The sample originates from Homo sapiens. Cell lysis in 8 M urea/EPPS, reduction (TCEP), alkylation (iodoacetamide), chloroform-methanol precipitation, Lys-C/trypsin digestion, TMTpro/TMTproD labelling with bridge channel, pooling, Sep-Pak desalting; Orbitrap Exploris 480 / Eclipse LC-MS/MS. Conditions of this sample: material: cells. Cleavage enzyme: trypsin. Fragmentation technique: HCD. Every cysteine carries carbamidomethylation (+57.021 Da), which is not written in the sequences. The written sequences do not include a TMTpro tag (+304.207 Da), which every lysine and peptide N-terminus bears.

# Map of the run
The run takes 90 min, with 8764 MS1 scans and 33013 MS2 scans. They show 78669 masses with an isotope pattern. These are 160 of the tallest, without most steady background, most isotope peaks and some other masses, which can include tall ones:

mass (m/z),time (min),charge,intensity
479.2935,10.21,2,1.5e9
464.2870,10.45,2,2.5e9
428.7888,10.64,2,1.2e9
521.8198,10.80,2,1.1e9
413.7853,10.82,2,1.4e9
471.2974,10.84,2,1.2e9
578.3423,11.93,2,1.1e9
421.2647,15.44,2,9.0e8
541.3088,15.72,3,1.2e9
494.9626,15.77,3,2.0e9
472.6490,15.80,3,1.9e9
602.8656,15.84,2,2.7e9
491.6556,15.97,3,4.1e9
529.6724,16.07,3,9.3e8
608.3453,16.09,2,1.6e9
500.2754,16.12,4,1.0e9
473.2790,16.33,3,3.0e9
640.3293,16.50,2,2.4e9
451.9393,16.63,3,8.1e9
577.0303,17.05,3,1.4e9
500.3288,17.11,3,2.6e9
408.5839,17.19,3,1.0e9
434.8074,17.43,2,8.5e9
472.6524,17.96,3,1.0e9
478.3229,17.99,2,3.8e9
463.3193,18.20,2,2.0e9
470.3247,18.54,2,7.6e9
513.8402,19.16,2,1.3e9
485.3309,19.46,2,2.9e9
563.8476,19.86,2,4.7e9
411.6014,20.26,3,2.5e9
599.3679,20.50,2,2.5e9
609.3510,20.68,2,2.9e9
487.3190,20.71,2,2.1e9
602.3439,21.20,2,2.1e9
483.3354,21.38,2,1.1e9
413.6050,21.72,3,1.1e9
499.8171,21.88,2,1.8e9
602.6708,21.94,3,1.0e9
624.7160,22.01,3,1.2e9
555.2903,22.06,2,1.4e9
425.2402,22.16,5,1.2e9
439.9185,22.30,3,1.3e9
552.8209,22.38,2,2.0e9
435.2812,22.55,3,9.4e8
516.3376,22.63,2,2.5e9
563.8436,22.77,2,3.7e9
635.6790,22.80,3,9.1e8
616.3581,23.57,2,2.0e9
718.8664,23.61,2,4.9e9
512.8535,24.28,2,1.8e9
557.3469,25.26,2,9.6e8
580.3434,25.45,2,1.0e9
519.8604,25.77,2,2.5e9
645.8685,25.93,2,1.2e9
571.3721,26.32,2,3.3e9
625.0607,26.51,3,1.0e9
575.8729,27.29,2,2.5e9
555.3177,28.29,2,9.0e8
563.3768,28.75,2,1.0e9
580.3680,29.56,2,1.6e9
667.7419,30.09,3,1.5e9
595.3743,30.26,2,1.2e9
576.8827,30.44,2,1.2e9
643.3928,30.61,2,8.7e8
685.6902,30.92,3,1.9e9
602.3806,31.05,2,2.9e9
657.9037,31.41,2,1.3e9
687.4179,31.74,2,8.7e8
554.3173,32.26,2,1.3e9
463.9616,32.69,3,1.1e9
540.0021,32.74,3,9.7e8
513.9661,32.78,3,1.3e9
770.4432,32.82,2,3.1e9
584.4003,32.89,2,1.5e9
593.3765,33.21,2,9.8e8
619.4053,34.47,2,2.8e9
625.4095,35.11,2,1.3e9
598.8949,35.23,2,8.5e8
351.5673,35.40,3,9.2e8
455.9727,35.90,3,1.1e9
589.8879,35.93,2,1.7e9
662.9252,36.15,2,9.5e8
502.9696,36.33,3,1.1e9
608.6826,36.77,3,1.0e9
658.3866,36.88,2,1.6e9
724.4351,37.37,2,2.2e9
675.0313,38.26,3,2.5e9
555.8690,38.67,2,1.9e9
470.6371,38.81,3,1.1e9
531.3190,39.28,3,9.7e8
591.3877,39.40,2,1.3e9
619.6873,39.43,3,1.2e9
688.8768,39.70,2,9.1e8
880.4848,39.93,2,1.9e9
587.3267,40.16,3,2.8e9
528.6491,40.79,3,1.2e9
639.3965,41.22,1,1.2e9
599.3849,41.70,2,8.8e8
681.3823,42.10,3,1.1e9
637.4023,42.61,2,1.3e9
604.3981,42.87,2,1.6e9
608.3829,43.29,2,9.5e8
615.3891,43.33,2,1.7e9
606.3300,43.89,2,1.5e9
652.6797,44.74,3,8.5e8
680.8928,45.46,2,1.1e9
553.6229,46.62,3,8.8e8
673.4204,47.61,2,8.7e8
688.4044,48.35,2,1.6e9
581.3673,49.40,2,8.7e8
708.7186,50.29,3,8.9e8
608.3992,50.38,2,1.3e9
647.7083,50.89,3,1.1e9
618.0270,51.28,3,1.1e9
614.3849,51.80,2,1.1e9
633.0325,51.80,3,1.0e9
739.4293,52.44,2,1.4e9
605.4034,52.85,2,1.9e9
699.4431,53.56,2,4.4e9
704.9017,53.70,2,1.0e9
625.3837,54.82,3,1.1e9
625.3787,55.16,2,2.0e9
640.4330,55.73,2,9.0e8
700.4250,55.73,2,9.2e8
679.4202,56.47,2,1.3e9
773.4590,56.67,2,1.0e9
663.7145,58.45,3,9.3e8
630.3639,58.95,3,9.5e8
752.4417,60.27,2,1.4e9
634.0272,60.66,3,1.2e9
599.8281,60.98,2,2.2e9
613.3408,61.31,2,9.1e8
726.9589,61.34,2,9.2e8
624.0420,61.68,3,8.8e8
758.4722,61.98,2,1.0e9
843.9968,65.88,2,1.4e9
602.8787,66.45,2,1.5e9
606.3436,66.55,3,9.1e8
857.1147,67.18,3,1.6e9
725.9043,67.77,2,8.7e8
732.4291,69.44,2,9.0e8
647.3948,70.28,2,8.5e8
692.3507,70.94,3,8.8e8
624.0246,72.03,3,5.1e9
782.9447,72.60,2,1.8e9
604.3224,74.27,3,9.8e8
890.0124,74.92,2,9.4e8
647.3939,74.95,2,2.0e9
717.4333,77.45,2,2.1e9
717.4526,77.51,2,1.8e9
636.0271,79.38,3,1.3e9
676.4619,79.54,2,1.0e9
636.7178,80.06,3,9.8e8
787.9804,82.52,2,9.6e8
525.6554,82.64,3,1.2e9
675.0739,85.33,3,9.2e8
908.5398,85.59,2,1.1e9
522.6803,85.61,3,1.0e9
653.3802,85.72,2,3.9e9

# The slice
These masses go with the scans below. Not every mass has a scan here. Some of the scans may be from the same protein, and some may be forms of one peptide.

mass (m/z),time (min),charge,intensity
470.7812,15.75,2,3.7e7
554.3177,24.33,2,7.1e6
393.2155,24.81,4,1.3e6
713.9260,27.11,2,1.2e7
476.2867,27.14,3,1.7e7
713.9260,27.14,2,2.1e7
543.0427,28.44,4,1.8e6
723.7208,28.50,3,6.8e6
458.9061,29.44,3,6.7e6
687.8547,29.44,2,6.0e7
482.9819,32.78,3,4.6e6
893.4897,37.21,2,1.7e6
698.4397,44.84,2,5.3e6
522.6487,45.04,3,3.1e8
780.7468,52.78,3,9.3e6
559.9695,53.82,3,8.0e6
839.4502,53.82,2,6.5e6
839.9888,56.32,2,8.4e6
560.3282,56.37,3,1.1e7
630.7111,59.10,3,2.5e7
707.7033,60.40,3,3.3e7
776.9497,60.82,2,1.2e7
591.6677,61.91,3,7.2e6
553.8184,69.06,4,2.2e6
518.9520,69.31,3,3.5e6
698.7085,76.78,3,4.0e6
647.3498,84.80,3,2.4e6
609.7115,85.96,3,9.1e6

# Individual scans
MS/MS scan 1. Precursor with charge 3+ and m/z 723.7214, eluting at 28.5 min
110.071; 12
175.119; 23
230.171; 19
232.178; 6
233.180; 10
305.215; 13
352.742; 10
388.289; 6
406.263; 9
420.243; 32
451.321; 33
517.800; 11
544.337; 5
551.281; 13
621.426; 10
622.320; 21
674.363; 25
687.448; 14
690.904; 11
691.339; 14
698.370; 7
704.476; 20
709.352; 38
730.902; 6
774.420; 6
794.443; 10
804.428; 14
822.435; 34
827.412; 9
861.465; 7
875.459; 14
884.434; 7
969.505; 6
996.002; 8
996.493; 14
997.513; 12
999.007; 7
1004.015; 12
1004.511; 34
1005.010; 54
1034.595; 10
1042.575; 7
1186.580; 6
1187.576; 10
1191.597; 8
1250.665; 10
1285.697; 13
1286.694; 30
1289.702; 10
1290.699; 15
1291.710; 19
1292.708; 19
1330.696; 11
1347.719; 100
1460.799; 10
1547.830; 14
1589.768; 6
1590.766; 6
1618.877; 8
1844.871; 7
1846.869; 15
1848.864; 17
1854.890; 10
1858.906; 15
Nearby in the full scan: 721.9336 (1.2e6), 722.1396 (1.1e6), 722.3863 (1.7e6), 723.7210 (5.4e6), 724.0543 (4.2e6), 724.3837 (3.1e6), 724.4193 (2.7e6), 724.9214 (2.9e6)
Peptide: DMASLPSESNEPKR, 0.99
From: SEC23-interacting protein (SEC23IP, Q9Y6Y8)
Peak assignments: y1 at 175.119, whole tag at 305.215, y3++ at 352.742, b1 at 420.243, y6++ at 517.800, b2 at 551.281, b3 at 622.320, y9++ at 674.363, y3-NH3 at 687.448, b4-H2O at 691.339, y3 at 704.476, b4 at 709.352, y10++ at 730.902, y11++ at 774.420, a5 at 794.443, b5-H2O at 804.428, b5 at 822.435, y13++ at 875.459, y6 at 1034.595, y8 at 1250.665, y9-NH3 at 1330.696, y9 at 1347.719, y10 at 1460.799, y11 at 1547.830, y12 at 1618.877

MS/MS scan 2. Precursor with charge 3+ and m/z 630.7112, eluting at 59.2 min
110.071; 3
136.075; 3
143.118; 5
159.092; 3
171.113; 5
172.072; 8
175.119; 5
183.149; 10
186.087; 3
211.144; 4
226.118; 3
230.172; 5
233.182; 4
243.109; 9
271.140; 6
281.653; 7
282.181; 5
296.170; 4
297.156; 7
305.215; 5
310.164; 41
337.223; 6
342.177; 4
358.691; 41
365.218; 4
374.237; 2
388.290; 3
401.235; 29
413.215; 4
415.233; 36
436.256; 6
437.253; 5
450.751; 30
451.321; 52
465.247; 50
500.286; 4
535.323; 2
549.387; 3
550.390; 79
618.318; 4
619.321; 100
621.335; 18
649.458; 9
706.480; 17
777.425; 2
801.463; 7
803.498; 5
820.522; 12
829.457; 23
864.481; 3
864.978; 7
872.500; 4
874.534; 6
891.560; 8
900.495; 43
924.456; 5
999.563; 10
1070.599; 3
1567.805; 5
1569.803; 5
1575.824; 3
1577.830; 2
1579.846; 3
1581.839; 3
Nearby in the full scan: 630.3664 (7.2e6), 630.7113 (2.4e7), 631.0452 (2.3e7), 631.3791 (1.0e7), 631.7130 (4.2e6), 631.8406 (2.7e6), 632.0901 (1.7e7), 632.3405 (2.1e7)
Peptide: CPGPLAVANGVVK, 0.99
From: SEC23-interacting protein (SEC23IP, Q9Y6Y8)
Peak assignments: int. AV-CO at 143.118, int. AV at 171.113, int. NG at 172.072, int. PL-CO at 183.149, int. AN at 186.087, int. PL at 211.144, int. ANG at 243.109, int. NGV at 271.140, int. PLA at 282.181, whole tag at 305.215, int. VANG at 342.177, int. PGPL at 365.218, int. PGPLA at 436.256, a1 at 437.253, y1 at 451.321, b1 at 465.247, int. PGPLAV at 535.323, y2 at 550.390, b3 at 619.321, y3 at 649.458, y4 at 706.480, a5 at 801.463, y5-NH3 at 803.498, y5 at 820.522, b5 at 829.457, a6 at 872.500, y6-NH3 at 874.534, y6 at 891.560, b6 at 900.495, b7 at 999.563, b8 at 1070.599

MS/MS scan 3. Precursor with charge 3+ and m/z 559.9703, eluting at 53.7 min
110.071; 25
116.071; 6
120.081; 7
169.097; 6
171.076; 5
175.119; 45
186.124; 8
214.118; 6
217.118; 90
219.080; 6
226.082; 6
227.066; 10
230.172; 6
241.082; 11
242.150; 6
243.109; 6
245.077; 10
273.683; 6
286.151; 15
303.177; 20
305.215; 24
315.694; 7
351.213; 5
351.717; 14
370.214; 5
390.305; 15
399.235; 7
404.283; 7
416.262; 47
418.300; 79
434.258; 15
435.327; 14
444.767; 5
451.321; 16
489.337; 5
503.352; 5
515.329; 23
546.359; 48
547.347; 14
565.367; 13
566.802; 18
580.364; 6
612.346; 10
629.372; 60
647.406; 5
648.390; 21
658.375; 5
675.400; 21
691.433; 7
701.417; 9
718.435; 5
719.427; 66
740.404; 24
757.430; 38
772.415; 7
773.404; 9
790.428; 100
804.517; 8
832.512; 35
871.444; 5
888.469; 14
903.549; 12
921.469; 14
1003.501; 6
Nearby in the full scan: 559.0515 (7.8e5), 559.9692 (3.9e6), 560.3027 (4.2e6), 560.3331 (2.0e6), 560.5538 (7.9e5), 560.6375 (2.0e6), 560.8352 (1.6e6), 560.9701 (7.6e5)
Peptide: LQEDMQNVLQR, 0.99
From: Acyl-CoA-binding domain-containing protein 5 (ACBD5, Q5T8D3)
Peak assignments: y1 at 175.119, int. NV-CO at 186.124, int. NV at 214.118, int. ED-H2O at 227.066, int. LQ at 242.150, int. QN at 243.109, int. ED at 245.077, y2-NH3 at 286.151, y2 at 303.177, whole tag at 305.215, a1 at 390.305, y3-NH3 at 399.235, y3 at 416.262, b1 at 418.300, y4 at 515.329, b2 at 546.359, y5-NH3 at 612.346, y5 at 629.372, a3 at 647.406, b3-NH3 at 658.375, b3 at 675.400, y6-NH3 at 740.404, y6 at 757.430, b4-H2O at 772.415, b4-NH3 at 773.404, b4 at 790.428, y7-NH3 at 871.444, y7 at 888.469, b5 at 921.469, y8 at 1003.501

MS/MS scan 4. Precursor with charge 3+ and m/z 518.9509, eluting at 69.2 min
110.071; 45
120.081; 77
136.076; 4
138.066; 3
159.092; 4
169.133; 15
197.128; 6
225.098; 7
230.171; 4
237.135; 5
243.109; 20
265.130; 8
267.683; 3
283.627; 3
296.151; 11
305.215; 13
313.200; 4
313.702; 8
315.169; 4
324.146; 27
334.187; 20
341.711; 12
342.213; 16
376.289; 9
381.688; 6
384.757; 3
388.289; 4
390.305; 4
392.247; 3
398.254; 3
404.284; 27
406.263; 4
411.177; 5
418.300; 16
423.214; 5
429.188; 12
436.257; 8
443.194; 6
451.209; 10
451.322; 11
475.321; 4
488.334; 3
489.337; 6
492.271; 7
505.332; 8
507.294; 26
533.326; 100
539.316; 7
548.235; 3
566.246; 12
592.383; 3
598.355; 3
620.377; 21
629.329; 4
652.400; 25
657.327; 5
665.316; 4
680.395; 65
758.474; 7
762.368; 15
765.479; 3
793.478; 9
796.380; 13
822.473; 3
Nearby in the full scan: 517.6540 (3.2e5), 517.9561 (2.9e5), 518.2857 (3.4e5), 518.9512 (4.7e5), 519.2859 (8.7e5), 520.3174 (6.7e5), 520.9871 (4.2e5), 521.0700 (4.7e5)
Peptide: VEFLPVHWHS, 0.99
From: SEC23-interacting protein (SEC23IP, Q9Y6Y8)
Peak assignments: immonium H at 110.071, immonium F at 120.081, immonium W at 159.092, int. PV-CO at 169.133, int. PV at 197.128, y2-H2O at 225.098, int. VH at 237.135, y2 at 243.109, y4++ at 283.627, int. HW-CO at 296.151, whole tag at 305.215, int. HW at 324.146, int. PVH at 334.187, a1 at 376.289, y6++ at 381.688, b1 at 404.284, y3-H2O at 411.177, int. VHW at 423.214, y3 at 429.188, a2 at 505.332, b2 at 533.326, y4-H2O at 548.235, y4 at 566.246, a3 at 652.400, int. PVHWH at 657.327, y5 at 665.316, b3 at 680.395, y6 at 762.368, a4 at 765.479, b4 at 793.478

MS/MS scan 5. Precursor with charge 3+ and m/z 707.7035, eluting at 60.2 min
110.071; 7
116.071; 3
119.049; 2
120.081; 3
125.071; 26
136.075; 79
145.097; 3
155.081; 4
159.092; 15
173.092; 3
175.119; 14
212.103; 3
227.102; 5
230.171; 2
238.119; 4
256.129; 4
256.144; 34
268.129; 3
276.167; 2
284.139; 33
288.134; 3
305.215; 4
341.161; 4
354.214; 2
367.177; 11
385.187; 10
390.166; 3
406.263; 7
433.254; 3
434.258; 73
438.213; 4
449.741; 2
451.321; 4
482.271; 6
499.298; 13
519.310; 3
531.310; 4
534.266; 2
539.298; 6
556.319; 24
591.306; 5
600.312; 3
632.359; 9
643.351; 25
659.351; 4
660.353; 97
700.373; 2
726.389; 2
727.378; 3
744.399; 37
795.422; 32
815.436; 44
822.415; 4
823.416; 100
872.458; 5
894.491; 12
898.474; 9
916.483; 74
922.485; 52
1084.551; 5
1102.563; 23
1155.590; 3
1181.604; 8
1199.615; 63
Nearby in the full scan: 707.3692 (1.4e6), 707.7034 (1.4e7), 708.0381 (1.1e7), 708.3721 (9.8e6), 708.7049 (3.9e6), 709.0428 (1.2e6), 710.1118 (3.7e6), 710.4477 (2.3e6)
Peptide: EPEYVPWTATSGPGGIR, 0.99
From: Nuclear pore complex protein Nup133 (NUP133, Q8WUM0)
Peak assignments: immonium Y at 136.075, int. TA-CO at 145.097, int. GP at 155.081, immonium W at 159.092, int. TA at 173.092, y1 at 175.119, int. GPG at 212.103, int. PE at 227.102, int. PW-CO at 256.144, int. PW at 284.139, int. WT at 288.134, whole tag at 305.215, int. PWT-H2O at 367.177, int. PWT at 385.187, int. PEY at 390.166, a1 at 406.263, b1 at 434.258, y10-H2O++ at 449.741, y5-NH3 at 482.271, y5 at 499.298, b2 at 531.310, y6-NH3 at 539.298, y6 at 556.319, y12-H2O++ at 591.306, y12++ at 600.312, a3 at 632.359, y7 at 643.351, b3 at 660.353, y8-H2O at 726.389, y8-NH3 at 727.378, y8 at 744.399, a4 at 795.422, y9 at 815.436, b4 at 823.416, a5 at 894.491, y10-H2O at 898.474, y10 at 916.483, b5 at 922.485, y11-H2O at 1084.551, y11 at 1102.563, y12-H2O at 1181.604, y12 at 1199.615

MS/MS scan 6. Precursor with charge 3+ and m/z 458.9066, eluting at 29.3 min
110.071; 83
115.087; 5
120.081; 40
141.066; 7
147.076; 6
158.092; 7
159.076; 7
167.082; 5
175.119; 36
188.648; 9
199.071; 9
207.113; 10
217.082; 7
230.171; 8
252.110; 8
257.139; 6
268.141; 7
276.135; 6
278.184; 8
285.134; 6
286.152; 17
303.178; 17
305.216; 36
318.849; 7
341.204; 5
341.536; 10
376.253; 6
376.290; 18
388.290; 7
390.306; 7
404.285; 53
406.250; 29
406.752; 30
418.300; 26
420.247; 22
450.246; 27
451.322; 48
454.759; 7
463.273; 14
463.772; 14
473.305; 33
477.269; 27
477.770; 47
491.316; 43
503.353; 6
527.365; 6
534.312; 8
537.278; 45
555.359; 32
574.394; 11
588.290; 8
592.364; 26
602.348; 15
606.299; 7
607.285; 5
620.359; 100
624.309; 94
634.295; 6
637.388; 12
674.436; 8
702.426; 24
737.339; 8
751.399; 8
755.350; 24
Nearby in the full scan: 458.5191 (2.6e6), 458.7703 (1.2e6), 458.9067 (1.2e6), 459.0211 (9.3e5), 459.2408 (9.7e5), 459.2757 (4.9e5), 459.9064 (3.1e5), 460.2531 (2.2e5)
Peptide: VSEMSSFQR, 0.99
From: Fatty acid CoA ligase Acsl3 (ACSL3, O95573)
Peak assignments: immonium F at 120.081, y1-NH3 at 158.092, y1 at 175.119, int. SE-H2O at 199.071, int. SE at 217.082, int. FQ at 276.135, y2-NH3 at 286.152, y2 at 303.178, whole tag at 305.216, a1 at 376.290, b1 at 404.285, y3 at 450.246, b2-H2O at 473.305, b2 at 491.316, y4 at 537.278, a3 at 592.364, b3-H2O at 602.348, y5-H2O at 606.299, y5-NH3 at 607.285, b3 at 620.359, y5 at 624.309, y6-H2O at 737.339, b4 at 751.399, y6 at 755.350

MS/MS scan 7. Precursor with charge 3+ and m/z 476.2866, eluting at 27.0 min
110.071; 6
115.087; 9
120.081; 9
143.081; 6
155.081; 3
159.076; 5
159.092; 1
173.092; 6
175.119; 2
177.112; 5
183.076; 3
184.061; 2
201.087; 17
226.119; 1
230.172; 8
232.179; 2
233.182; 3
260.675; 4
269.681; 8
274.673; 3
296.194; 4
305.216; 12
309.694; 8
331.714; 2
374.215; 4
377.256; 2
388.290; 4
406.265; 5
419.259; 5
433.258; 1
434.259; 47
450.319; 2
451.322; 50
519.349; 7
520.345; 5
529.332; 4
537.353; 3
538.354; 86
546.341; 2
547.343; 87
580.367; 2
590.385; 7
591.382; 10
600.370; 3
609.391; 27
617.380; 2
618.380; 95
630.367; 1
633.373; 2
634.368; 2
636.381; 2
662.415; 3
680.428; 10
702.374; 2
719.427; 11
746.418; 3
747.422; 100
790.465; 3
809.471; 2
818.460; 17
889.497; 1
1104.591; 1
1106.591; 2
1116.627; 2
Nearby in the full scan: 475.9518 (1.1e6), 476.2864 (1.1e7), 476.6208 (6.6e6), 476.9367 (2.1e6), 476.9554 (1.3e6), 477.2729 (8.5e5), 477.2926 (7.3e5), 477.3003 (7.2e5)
Peptide: ELAEAASK, 0.99
From: Periphilin-1 (PPHLN1, Q8NEY8)
Peak assignments: int. AA-CO at 115.087, int. AA at 143.081, int. AS at 159.076, int. AE-CO at 173.092, int. AE-H2O at 183.076, int. AE at 201.087, y2-H2O++ at 260.675, y2++ at 269.681, y3-H2O++ at 296.194, whole tag at 305.216, y4-H2O++ at 331.714, a1 at 406.265, b1 at 434.259, y1 at 451.322, a2 at 519.349, y2-H2O at 520.345, b2-H2O at 529.332, y2 at 538.354, b2 at 547.343, a3 at 590.385, y3-H2O at 591.382, b3-H2O at 600.370, y3 at 609.391, b3 at 618.380, y4-H2O at 662.415, y4 at 680.428, a4 at 719.427, b4 at 747.422, a5 at 790.465, y5 at 809.471, b5 at 818.460, b6 at 889.497

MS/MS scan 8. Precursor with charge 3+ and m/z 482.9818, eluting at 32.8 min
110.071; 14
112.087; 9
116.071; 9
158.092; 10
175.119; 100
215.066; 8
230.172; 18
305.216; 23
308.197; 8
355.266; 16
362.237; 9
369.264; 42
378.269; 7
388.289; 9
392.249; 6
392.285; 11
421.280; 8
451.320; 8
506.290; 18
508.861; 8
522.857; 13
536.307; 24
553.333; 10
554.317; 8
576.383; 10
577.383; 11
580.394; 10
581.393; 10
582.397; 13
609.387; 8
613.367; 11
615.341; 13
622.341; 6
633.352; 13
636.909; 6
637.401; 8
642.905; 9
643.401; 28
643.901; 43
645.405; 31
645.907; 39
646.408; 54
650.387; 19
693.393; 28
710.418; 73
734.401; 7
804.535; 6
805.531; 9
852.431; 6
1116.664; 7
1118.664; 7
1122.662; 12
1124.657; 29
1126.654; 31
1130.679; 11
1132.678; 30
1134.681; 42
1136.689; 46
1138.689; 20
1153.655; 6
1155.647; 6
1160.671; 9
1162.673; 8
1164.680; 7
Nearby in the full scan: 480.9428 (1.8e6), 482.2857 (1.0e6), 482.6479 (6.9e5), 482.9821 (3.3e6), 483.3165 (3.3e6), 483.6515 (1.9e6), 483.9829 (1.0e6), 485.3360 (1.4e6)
Peptide: KPPLLDR, 0.85 / KPPLIDR, 0.10
From: Periphilin-1 (PPHLN1, Q8NEY8) (or a close relative)
Peak assignments (first sequence): immonium R-NH3 at 112.087, y1-NH3 at 158.092, y1 at 175.119, whole tag at 305.216, int. PPL at 308.197, b1++ at 369.264, int. PPLL at 421.280, b4++ at 522.857, int. PPLLD at 536.307, y5 at 613.367, b6++ at 636.909, y6-NH3 at 693.393, y6 at 710.418

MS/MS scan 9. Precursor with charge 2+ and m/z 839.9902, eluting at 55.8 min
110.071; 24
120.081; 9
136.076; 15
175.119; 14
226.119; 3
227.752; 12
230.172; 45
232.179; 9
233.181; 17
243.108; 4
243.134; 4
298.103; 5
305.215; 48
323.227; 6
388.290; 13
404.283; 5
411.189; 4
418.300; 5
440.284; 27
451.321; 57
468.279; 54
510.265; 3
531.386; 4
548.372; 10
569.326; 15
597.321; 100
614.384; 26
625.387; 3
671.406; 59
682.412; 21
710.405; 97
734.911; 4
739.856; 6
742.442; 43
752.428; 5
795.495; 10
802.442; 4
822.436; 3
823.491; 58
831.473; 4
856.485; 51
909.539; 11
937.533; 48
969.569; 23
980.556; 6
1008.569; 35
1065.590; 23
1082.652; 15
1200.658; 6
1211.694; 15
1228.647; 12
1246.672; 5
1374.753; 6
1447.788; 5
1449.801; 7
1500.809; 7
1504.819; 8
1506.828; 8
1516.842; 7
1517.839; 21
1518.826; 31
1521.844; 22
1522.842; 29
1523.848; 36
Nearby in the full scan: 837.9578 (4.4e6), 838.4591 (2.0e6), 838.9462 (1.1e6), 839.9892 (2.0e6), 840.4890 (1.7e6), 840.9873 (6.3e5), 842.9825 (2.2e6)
Peptide: YELLNAGYK, 0.99
From: DNA-directed RNA polymerase III subunit RPC1 (POLR3A, O14802)
Peak assignments: immonium Y at 136.076, int. NAG at 243.108, int. EL at 243.134, whole tag at 305.215, a1 at 440.284, y1 at 451.321, b1 at 468.279, a2 at 569.326, b2 at 597.321, y2 at 614.384, y3 at 671.406, a3 at 682.412, b3 at 710.405, y4 at 742.442, a4 at 795.495, b4 at 823.491, precursor-NH3++ at 831.473, y5 at 856.485, a5 at 909.539, b5 at 937.533, y6 at 969.569, b6 at 1008.569, b7 at 1065.590, y7 at 1082.652, a8 at 1200.658, y8 at 1211.694, b8 at 1228.647

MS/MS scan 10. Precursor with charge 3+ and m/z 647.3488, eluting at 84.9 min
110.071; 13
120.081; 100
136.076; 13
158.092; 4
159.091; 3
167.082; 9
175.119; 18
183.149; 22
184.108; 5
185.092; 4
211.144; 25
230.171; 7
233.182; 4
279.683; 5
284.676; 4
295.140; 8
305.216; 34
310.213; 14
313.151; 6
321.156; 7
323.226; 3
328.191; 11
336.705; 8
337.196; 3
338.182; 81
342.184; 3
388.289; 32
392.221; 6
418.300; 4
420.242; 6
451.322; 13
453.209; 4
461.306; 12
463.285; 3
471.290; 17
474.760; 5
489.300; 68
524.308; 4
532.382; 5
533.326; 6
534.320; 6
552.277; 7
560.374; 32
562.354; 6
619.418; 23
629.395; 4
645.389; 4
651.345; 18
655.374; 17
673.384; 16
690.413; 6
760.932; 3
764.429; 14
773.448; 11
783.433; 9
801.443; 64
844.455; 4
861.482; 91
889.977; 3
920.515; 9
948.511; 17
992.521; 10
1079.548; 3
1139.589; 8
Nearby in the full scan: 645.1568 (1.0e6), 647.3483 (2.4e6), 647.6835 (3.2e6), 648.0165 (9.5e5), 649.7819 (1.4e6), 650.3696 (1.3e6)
Peptide: PSPSQFMPLVVDYR, 0.99
From: Polyribonucleotide nucleotidyltransferase 1, mitochondrial (PNPT1, Q8TCS8)
Peak assignments: immonium F at 120.081, immonium Y at 136.076, y1-NH3 at 158.092, int. SP-H2O at 167.082, y1 at 175.119, int. PL-CO at 183.149, int. SP at 185.092, int. PL at 211.144, int. PSQ-H2O at 295.140, whole tag at 305.216, int. PLV at 310.213, int. PSQ at 313.151, y2-NH3 at 321.156, y2 at 338.182, int. MPL at 342.184, y3 at 453.209, a2 at 461.306, b2-H2O at 471.290, b2 at 489.300, int. PLVVD at 524.308, y4 at 552.277, a4 at 645.389, y5 at 651.345, b4-H2O at 655.374, b4 at 673.384, y6 at 764.429, a5 at 773.448, b5-H2O at 783.433, b5 at 801.443, y7-NH3 at 844.455, y7 at 861.482, a6 at 920.515, b6 at 948.511, y8 at 992.521, b7 at 1079.548, y9 at 1139.589

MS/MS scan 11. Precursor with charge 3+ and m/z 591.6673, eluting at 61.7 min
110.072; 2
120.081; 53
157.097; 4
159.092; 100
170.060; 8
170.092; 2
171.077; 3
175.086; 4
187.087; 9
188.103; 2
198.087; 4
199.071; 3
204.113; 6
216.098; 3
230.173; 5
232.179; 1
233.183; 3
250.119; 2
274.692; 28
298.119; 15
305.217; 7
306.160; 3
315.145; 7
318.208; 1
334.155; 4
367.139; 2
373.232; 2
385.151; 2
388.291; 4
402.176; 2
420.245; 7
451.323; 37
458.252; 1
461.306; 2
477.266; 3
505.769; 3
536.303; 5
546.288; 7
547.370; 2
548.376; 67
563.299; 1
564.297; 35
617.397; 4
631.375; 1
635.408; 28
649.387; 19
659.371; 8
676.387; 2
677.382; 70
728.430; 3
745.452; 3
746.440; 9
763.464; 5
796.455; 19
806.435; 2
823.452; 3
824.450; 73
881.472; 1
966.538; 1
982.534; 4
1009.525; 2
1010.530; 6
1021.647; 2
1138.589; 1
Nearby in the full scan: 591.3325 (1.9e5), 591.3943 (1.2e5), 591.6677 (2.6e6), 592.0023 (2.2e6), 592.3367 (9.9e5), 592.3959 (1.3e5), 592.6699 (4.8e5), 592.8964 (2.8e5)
Peptide: DGSLFWQSPK, 0.99
From: Ubiquitin-like modifier-activating enzyme 6 (UBA6, A0AVT1)
Peak assignments: immonium F at 120.081, immonium W at 159.092, int. QS-CO at 188.103, int. QS-H2O at 198.087, int. QS at 216.098, y2++ at 274.692, whole tag at 305.217, int. FW-CO at 306.160, int. WQ at 315.145, y3++ at 318.208, int. FW at 334.155, y4-H2O++ at 373.232, int. WQS at 402.176, b1 at 420.245, y1 at 451.323, b2 at 477.266, a3 at 536.303, b3-H2O at 546.288, y2 at 548.376, b3 at 564.297, y3-H2O at 617.397, y3 at 635.408, a4 at 649.387, b4-H2O at 659.371, b4 at 677.382, y4-H2O at 745.452, y4-NH3 at 746.440, y4 at 763.464, a5 at 796.455, b5-H2O at 806.435, b5 at 824.450, a6 at 982.534, b6 at 1010.530, b7 at 1138.589

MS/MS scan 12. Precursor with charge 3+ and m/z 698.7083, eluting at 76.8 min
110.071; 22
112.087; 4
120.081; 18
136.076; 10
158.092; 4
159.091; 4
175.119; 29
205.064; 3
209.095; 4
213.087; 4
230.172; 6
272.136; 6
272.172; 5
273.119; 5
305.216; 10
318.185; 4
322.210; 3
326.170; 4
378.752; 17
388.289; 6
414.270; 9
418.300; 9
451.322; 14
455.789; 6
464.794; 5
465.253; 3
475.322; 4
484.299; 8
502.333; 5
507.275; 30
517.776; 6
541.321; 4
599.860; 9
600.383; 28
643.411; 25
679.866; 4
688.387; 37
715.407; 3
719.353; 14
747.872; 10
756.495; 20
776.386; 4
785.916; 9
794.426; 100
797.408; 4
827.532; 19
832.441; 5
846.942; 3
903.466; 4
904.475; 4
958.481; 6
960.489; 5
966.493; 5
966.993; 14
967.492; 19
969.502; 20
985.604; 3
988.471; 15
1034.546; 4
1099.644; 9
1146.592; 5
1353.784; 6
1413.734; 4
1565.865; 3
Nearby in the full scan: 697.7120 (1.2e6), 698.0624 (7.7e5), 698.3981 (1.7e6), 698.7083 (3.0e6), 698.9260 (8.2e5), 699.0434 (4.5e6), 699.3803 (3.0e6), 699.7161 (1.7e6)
Peptide: SDPDLVAQNIDVVLNR and a sodium ion in place of a proton (+21.982 Da), position not fixed by the fragments, 0.40 / something else, 0.60
From: Nuclear RNA export factor 1 (NXF1, Q9UBU9), if the peptide is right
Peak assignments: immonium R-NH3 at 112.087, y1-NH3 at 158.092, y1 at 175.119, y2-NH3 at 272.136, whole tag at 305.216, int. PDL at 326.170, b2 at 507.275, y5 at 600.383, y12++ at 688.387, b4 at 719.353, y14-NH3++ at 785.916, y14++ at 794.426, b5 at 832.441, y10-NH3 at 1146.592

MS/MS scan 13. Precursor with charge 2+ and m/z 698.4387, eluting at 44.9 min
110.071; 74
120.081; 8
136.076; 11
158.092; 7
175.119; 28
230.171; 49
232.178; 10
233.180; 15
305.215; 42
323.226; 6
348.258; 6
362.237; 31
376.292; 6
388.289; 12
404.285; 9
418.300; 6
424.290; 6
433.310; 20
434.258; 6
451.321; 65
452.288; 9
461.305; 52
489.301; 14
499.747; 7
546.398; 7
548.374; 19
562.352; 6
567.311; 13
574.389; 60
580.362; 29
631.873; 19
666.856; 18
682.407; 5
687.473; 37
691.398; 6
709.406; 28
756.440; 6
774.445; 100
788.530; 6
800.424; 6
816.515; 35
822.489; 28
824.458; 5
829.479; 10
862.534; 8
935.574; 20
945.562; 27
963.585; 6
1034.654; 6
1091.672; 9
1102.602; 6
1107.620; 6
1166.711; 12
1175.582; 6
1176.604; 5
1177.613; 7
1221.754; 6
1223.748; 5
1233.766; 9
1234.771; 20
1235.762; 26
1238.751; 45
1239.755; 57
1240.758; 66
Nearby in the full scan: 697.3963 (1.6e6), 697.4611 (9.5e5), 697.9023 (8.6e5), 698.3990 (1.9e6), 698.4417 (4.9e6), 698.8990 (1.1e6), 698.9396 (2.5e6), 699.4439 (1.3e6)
Peptide: GVLLEEK, 0.99
From: MICAL-like protein 1 (MICALL1, Q8N3F8)
Peak assignments: whole tag at 305.215, b1 at 362.237, a2 at 433.310, y1 at 451.321, b2 at 461.305, a3 at 546.398, y2-H2O at 562.352, b3 at 574.389, y2 at 580.362, b4 at 687.473, y3-H2O at 691.398, y3 at 709.406, b5 at 816.515, y4 at 822.489, y5 at 935.574, b6 at 945.562

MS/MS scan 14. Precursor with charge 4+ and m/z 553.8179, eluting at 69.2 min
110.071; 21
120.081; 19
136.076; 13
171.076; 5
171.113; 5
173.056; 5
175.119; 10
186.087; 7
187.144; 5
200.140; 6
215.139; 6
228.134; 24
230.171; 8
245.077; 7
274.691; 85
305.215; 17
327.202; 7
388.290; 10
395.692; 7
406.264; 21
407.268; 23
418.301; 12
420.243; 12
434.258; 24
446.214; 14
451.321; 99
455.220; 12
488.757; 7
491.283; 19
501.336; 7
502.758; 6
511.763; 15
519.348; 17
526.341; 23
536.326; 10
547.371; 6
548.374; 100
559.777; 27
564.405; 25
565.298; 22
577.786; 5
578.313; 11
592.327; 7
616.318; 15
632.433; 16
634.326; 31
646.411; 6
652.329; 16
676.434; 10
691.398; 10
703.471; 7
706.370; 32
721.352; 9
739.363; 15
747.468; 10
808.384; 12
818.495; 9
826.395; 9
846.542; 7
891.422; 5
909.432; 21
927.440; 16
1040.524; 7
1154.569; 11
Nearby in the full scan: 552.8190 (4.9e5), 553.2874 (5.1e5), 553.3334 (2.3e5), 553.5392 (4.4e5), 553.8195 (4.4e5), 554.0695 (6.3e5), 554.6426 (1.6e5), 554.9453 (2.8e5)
Peptide: EMSSSTLNLVVAGAPK, 0.99
From: Polyribonucleotide nucleotidyltransferase 1, mitochondrial (PNPT1, Q8TCS8)
Peak assignments: int. VA at 171.113, int. TL-CO at 187.144, int. LN-CO at 200.140, int. TL at 215.139, int. LN at 228.134, y2++ at 274.691, whole tag at 305.215, int. NLV at 327.202, a1 at 406.264, b1 at 434.258, y1 at 451.321, y2 at 548.374, b2 at 565.298, b3-H2O at 634.326, b3 at 652.329, y4 at 676.434, b4-H2O at 721.352, b4 at 739.363, y5 at 747.468, b5-H2O at 808.384, b5 at 826.395, y6 at 846.542, b6-H2O at 909.432, b6 at 927.440, b7 at 1040.524, b8 at 1154.569

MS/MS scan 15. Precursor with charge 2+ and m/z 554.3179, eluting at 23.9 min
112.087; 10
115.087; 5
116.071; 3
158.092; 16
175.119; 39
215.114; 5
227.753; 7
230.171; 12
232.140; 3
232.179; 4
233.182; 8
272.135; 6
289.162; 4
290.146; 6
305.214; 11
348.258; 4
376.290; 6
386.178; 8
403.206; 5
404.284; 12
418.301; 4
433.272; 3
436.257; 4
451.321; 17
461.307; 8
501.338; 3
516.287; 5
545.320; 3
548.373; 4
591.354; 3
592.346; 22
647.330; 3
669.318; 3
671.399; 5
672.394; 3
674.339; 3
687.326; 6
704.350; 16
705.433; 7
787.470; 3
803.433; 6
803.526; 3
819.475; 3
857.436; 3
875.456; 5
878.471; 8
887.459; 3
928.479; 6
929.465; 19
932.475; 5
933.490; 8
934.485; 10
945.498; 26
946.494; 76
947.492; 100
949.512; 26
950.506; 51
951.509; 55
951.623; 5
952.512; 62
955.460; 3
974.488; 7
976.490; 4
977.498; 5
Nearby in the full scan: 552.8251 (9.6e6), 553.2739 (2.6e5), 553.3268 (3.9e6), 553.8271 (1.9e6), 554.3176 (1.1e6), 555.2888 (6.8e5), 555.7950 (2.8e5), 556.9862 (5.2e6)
Peptide: VGMLNGGR, 0.99
From: SEC23-interacting protein (SEC23IP, Q9Y6Y8)
Peak assignments: immonium R-NH3 at 112.087, y1-NH3 at 158.092, y1 at 175.119, y2-NH3 at 215.114, y2 at 232.140, y3-NH3 at 272.135, y3 at 289.162, whole tag at 305.214, a1 at 376.290, y4-NH3 at 386.178, y4 at 403.206, b1 at 404.284, b2 at 461.307, y5 at 516.287, precursor-H2O++ at 545.320, b3 at 592.346, y6 at 647.330, y7-NH3 at 687.326, y7 at 704.350, b4 at 705.433, b5 at 819.475

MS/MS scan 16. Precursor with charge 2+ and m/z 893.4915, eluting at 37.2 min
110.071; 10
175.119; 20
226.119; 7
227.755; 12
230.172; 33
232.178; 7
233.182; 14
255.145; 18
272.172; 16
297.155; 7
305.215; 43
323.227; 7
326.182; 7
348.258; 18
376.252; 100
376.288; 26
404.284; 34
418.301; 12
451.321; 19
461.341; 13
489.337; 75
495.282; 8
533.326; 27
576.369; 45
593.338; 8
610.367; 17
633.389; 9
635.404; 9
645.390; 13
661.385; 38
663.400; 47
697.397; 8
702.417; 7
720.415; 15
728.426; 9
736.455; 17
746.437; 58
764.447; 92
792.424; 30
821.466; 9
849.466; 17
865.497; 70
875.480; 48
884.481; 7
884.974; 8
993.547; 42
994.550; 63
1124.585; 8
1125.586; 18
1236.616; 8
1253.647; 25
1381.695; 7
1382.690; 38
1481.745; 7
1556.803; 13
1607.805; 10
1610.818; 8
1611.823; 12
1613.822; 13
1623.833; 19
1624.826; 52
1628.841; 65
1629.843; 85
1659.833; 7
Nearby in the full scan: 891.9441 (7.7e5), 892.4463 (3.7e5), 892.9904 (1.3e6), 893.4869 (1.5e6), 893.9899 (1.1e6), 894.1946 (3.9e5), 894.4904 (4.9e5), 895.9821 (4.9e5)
Peptide: VEQMPQASPGLAPR isolated at M+1, 0.99
From: MICAL-like protein 1 (MICALL1, Q8N3F8)
Peak assignments: y1 at 175.119, y2-NH3 at 255.145, y2 at 272.172, whole tag at 305.215, y3-NH3 at 326.182, a1 at 376.288, b1 at 404.284, b2 at 533.326, y6-NH3 at 593.338, y6 at 610.367, a3 at 633.389, b3 at 661.385, y7 at 697.397, b4 at 792.424, y10 at 993.547, y10 13C at 994.550, y11 at 1124.585, y11 13C at 1125.586, y13 at 1381.695, y13 13C at 1382.690

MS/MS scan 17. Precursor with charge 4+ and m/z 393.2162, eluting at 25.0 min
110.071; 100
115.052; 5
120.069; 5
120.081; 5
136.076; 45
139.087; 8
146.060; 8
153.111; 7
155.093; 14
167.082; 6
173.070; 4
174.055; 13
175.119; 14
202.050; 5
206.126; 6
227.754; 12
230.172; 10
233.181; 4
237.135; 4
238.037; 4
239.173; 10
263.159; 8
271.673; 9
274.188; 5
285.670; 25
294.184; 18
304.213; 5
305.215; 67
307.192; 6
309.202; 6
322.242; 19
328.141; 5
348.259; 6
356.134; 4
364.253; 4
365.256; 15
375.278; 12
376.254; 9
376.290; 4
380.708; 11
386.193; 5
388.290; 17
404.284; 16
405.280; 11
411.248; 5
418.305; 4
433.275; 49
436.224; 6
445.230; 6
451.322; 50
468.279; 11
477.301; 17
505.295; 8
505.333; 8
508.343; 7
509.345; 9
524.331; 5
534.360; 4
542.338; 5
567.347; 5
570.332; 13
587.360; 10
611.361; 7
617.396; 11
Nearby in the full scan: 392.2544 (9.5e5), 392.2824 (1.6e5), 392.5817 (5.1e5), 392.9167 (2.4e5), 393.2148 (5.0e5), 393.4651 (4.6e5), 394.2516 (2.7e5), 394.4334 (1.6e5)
Peptide: unidentified

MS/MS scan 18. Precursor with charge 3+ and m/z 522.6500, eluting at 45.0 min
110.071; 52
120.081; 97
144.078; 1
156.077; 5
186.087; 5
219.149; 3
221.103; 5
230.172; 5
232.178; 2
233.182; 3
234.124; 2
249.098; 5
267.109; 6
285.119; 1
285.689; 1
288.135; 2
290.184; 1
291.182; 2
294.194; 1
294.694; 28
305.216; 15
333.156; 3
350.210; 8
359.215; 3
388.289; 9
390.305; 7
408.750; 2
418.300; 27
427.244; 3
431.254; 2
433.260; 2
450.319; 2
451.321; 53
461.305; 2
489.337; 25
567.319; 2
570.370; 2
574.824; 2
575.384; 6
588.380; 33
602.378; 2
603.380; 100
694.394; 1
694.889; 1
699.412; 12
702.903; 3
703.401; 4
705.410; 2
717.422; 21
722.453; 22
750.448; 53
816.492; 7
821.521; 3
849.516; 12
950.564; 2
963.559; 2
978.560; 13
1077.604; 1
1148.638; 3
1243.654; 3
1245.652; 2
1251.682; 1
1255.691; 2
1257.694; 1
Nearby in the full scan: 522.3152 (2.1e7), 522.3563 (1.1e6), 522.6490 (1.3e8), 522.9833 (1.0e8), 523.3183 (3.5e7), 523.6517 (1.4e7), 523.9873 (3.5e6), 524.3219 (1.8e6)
Peptide: IANFVEHK, 0.99
From: SEC23-interacting protein (SEC23IP, Q9Y6Y8)
Peak assignments: immonium H at 110.071, immonium F at 120.081, int. AN at 186.087, int. EH-H2O at 249.098, int. EH at 267.109, y2++ at 294.694, whole tag at 305.216, int. ANF at 333.156, y3-H2O++ at 350.210, y3++ at 359.215, a1 at 390.305, y4++ at 408.750, b1 at 418.300, y1 at 451.321, b2 at 489.337, y2-H2O at 570.370, y7++ at 574.824, a3 at 575.384, y2 at 588.380, b3 at 603.380, y3-H2O at 699.412, y3 at 717.422, a4 at 722.453, b4 at 750.448, y4 at 816.492, a5 at 821.521, b5 at 849.516, a6 at 950.564, y5 at 963.559, b6 at 978.560, y6 at 1077.604, y7 at 1148.638

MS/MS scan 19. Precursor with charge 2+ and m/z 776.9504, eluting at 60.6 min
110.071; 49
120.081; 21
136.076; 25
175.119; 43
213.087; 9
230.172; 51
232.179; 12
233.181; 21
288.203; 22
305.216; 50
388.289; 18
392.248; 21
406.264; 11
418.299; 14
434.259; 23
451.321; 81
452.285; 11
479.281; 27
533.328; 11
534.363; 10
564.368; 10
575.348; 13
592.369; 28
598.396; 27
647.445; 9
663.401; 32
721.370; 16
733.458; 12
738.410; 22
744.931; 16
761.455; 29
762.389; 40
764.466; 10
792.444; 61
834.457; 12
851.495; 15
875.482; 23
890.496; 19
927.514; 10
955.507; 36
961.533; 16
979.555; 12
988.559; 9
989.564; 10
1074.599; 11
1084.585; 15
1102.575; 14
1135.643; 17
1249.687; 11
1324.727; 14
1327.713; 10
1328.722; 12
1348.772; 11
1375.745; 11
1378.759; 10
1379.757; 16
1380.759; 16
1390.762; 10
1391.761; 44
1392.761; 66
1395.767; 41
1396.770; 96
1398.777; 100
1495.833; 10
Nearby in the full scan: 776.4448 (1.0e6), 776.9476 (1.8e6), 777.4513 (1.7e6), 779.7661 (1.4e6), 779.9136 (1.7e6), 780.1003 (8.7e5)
Peptide: SSLAEYFK, 0.99
From: Nuclear RNA export factor 1 (NXF1, Q9UBU9)
Peak assignments: immonium F at 120.081, immonium Y at 136.076, whole tag at 305.216, b1 at 392.248, y1 at 451.321, b2 at 479.281, a3 at 564.368, b3 at 592.369, y2 at 598.396, b4 at 663.401, y3 at 761.455, b5 at 792.444, y4 at 890.496, a6 at 927.514, b6 at 955.507, y5 at 961.533, b7 at 1102.575

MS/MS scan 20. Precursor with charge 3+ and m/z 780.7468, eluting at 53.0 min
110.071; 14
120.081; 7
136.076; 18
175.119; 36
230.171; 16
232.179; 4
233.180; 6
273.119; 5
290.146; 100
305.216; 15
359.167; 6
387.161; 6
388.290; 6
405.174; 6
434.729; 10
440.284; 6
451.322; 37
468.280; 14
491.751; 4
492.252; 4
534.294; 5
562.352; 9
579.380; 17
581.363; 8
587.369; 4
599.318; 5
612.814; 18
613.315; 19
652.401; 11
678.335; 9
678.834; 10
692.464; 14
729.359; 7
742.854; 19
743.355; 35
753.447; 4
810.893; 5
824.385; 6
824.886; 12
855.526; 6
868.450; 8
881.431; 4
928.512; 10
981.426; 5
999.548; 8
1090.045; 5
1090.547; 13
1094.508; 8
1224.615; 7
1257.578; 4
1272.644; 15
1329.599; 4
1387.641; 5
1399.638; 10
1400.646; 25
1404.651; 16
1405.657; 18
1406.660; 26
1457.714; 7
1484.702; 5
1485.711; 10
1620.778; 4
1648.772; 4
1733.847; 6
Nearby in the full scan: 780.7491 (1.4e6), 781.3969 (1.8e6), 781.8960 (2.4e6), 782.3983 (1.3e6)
Peptide: ERYDNLEMEYLQK isolated at M+1, 0.99
From: Nuclear pore complex protein Nup133 (NUP133, Q8WUM0)
Peak assignments: immonium Y at 136.076, whole tag at 305.216, b4++ at 434.729, y1 at 451.322, b5++ at 491.751, b5++ 13C at 492.252, y2 at 579.380, b7++ at 612.814, b7++ 13C at 613.315, b8++ at 678.335, b8++ 13C at 678.834, y3 at 692.464, b9++ at 742.854, b9++ 13C at 743.355, b10++ at 824.385, b10++ 13C at 824.886, y4 at 855.526, b4 at 868.450, b7 at 1224.615, b9 at 1484.702, b9 13C at 1485.711

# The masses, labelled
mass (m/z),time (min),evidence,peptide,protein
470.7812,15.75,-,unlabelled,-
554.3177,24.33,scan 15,VGMLNGGR,SEC23IP
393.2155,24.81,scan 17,unlabelled,-
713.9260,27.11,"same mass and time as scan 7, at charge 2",ELAEAASK,PPHLN1
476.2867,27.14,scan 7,ELAEAASK,PPHLN1
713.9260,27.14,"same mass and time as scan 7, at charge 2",ELAEAASK,PPHLN1
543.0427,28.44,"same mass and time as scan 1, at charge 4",DMASLPSESNEPKR,SEC23IP
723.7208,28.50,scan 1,DMASLPSESNEPKR,SEC23IP
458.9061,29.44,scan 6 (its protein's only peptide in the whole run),VSEMSSFQR,ACSL3 (rests on one peptide)
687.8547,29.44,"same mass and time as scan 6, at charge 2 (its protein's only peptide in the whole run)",VSEMSSFQR,ACSL3 (rests on one peptide)
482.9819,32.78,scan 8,KPPLLDR,PPHLN1 (or a close relative)
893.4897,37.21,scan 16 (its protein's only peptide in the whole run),VEQMPQASPGLAPR isolated at M+1,MICALL1 (rests on one peptide)
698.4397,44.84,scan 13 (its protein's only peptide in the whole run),GVLLEEK,MICALL1 (rests on one peptide)
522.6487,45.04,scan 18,IANFVEHK,SEC23IP
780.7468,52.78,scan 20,ERYDNLEMEYLQK isolated at M+1,NUP133
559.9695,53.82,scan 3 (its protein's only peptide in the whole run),LQEDMQNVLQR,ACBD5 (rests on one peptide)
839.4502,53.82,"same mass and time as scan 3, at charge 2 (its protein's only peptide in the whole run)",LQEDMQNVLQR,ACBD5 (rests on one peptide)
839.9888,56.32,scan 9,YELLNAGYK,POLR3A
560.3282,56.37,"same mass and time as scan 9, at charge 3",YELLNAGYK,POLR3A
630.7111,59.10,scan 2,CPGPLAVANGVVK,SEC23IP
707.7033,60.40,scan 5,EPEYVPWTATSGPGGIR,NUP133
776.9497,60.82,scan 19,SSLAEYFK,NXF1
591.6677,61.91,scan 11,DGSLFWQSPK,UBA6
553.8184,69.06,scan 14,EMSSSTLNLVVAGAPK,PNPT1
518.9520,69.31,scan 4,VEFLPVHWHS,SEC23IP
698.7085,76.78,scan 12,SDPDLVAQNIDVVLNR + a sodium ion in place of a proton (+21.982 Da) (site open) (only a guess),"NXF1, if the peptide is right"
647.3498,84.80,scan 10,PSPSQFMPLVVDYR,PNPT1
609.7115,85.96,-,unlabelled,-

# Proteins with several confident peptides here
- Scans 1, 2, 4, 15 and 18: 5 peptides of SEC23-interacting protein (SEC23IP, Q9Y6Y8). These scans cover residues 495-504, 604-616, 696-703, 734-747 and 939-946 of its 1000 residues.
- Scans 5 and 20: 2 peptides of Nuclear pore complex protein Nup133 (NUP133, Q8WUM0). These scans cover residues 759-775 and 830-842 of its 1156 residues.
- Scans 7 and 8: 2 peptides of Periphilin-1 (PPHLN1, Q8NEY8). These scans cover residues 37-43 and 228-235 of its 458 residues. 1 of the peptides could also come from a close relative.
- Scans 10 and 14: 2 peptides of Polyribonucleotide nucleotidyltransferase 1, mitochondrial (PNPT1, Q8TCS8). These scans cover residues 90-103 and 208-223 of its 783 residues.
- Scans 13 and 16: 2 peptides of MICAL-like protein 1 (MICALL1, Q8N3F8). These scans cover residues 571-584 and 702-708 of its 863 residues.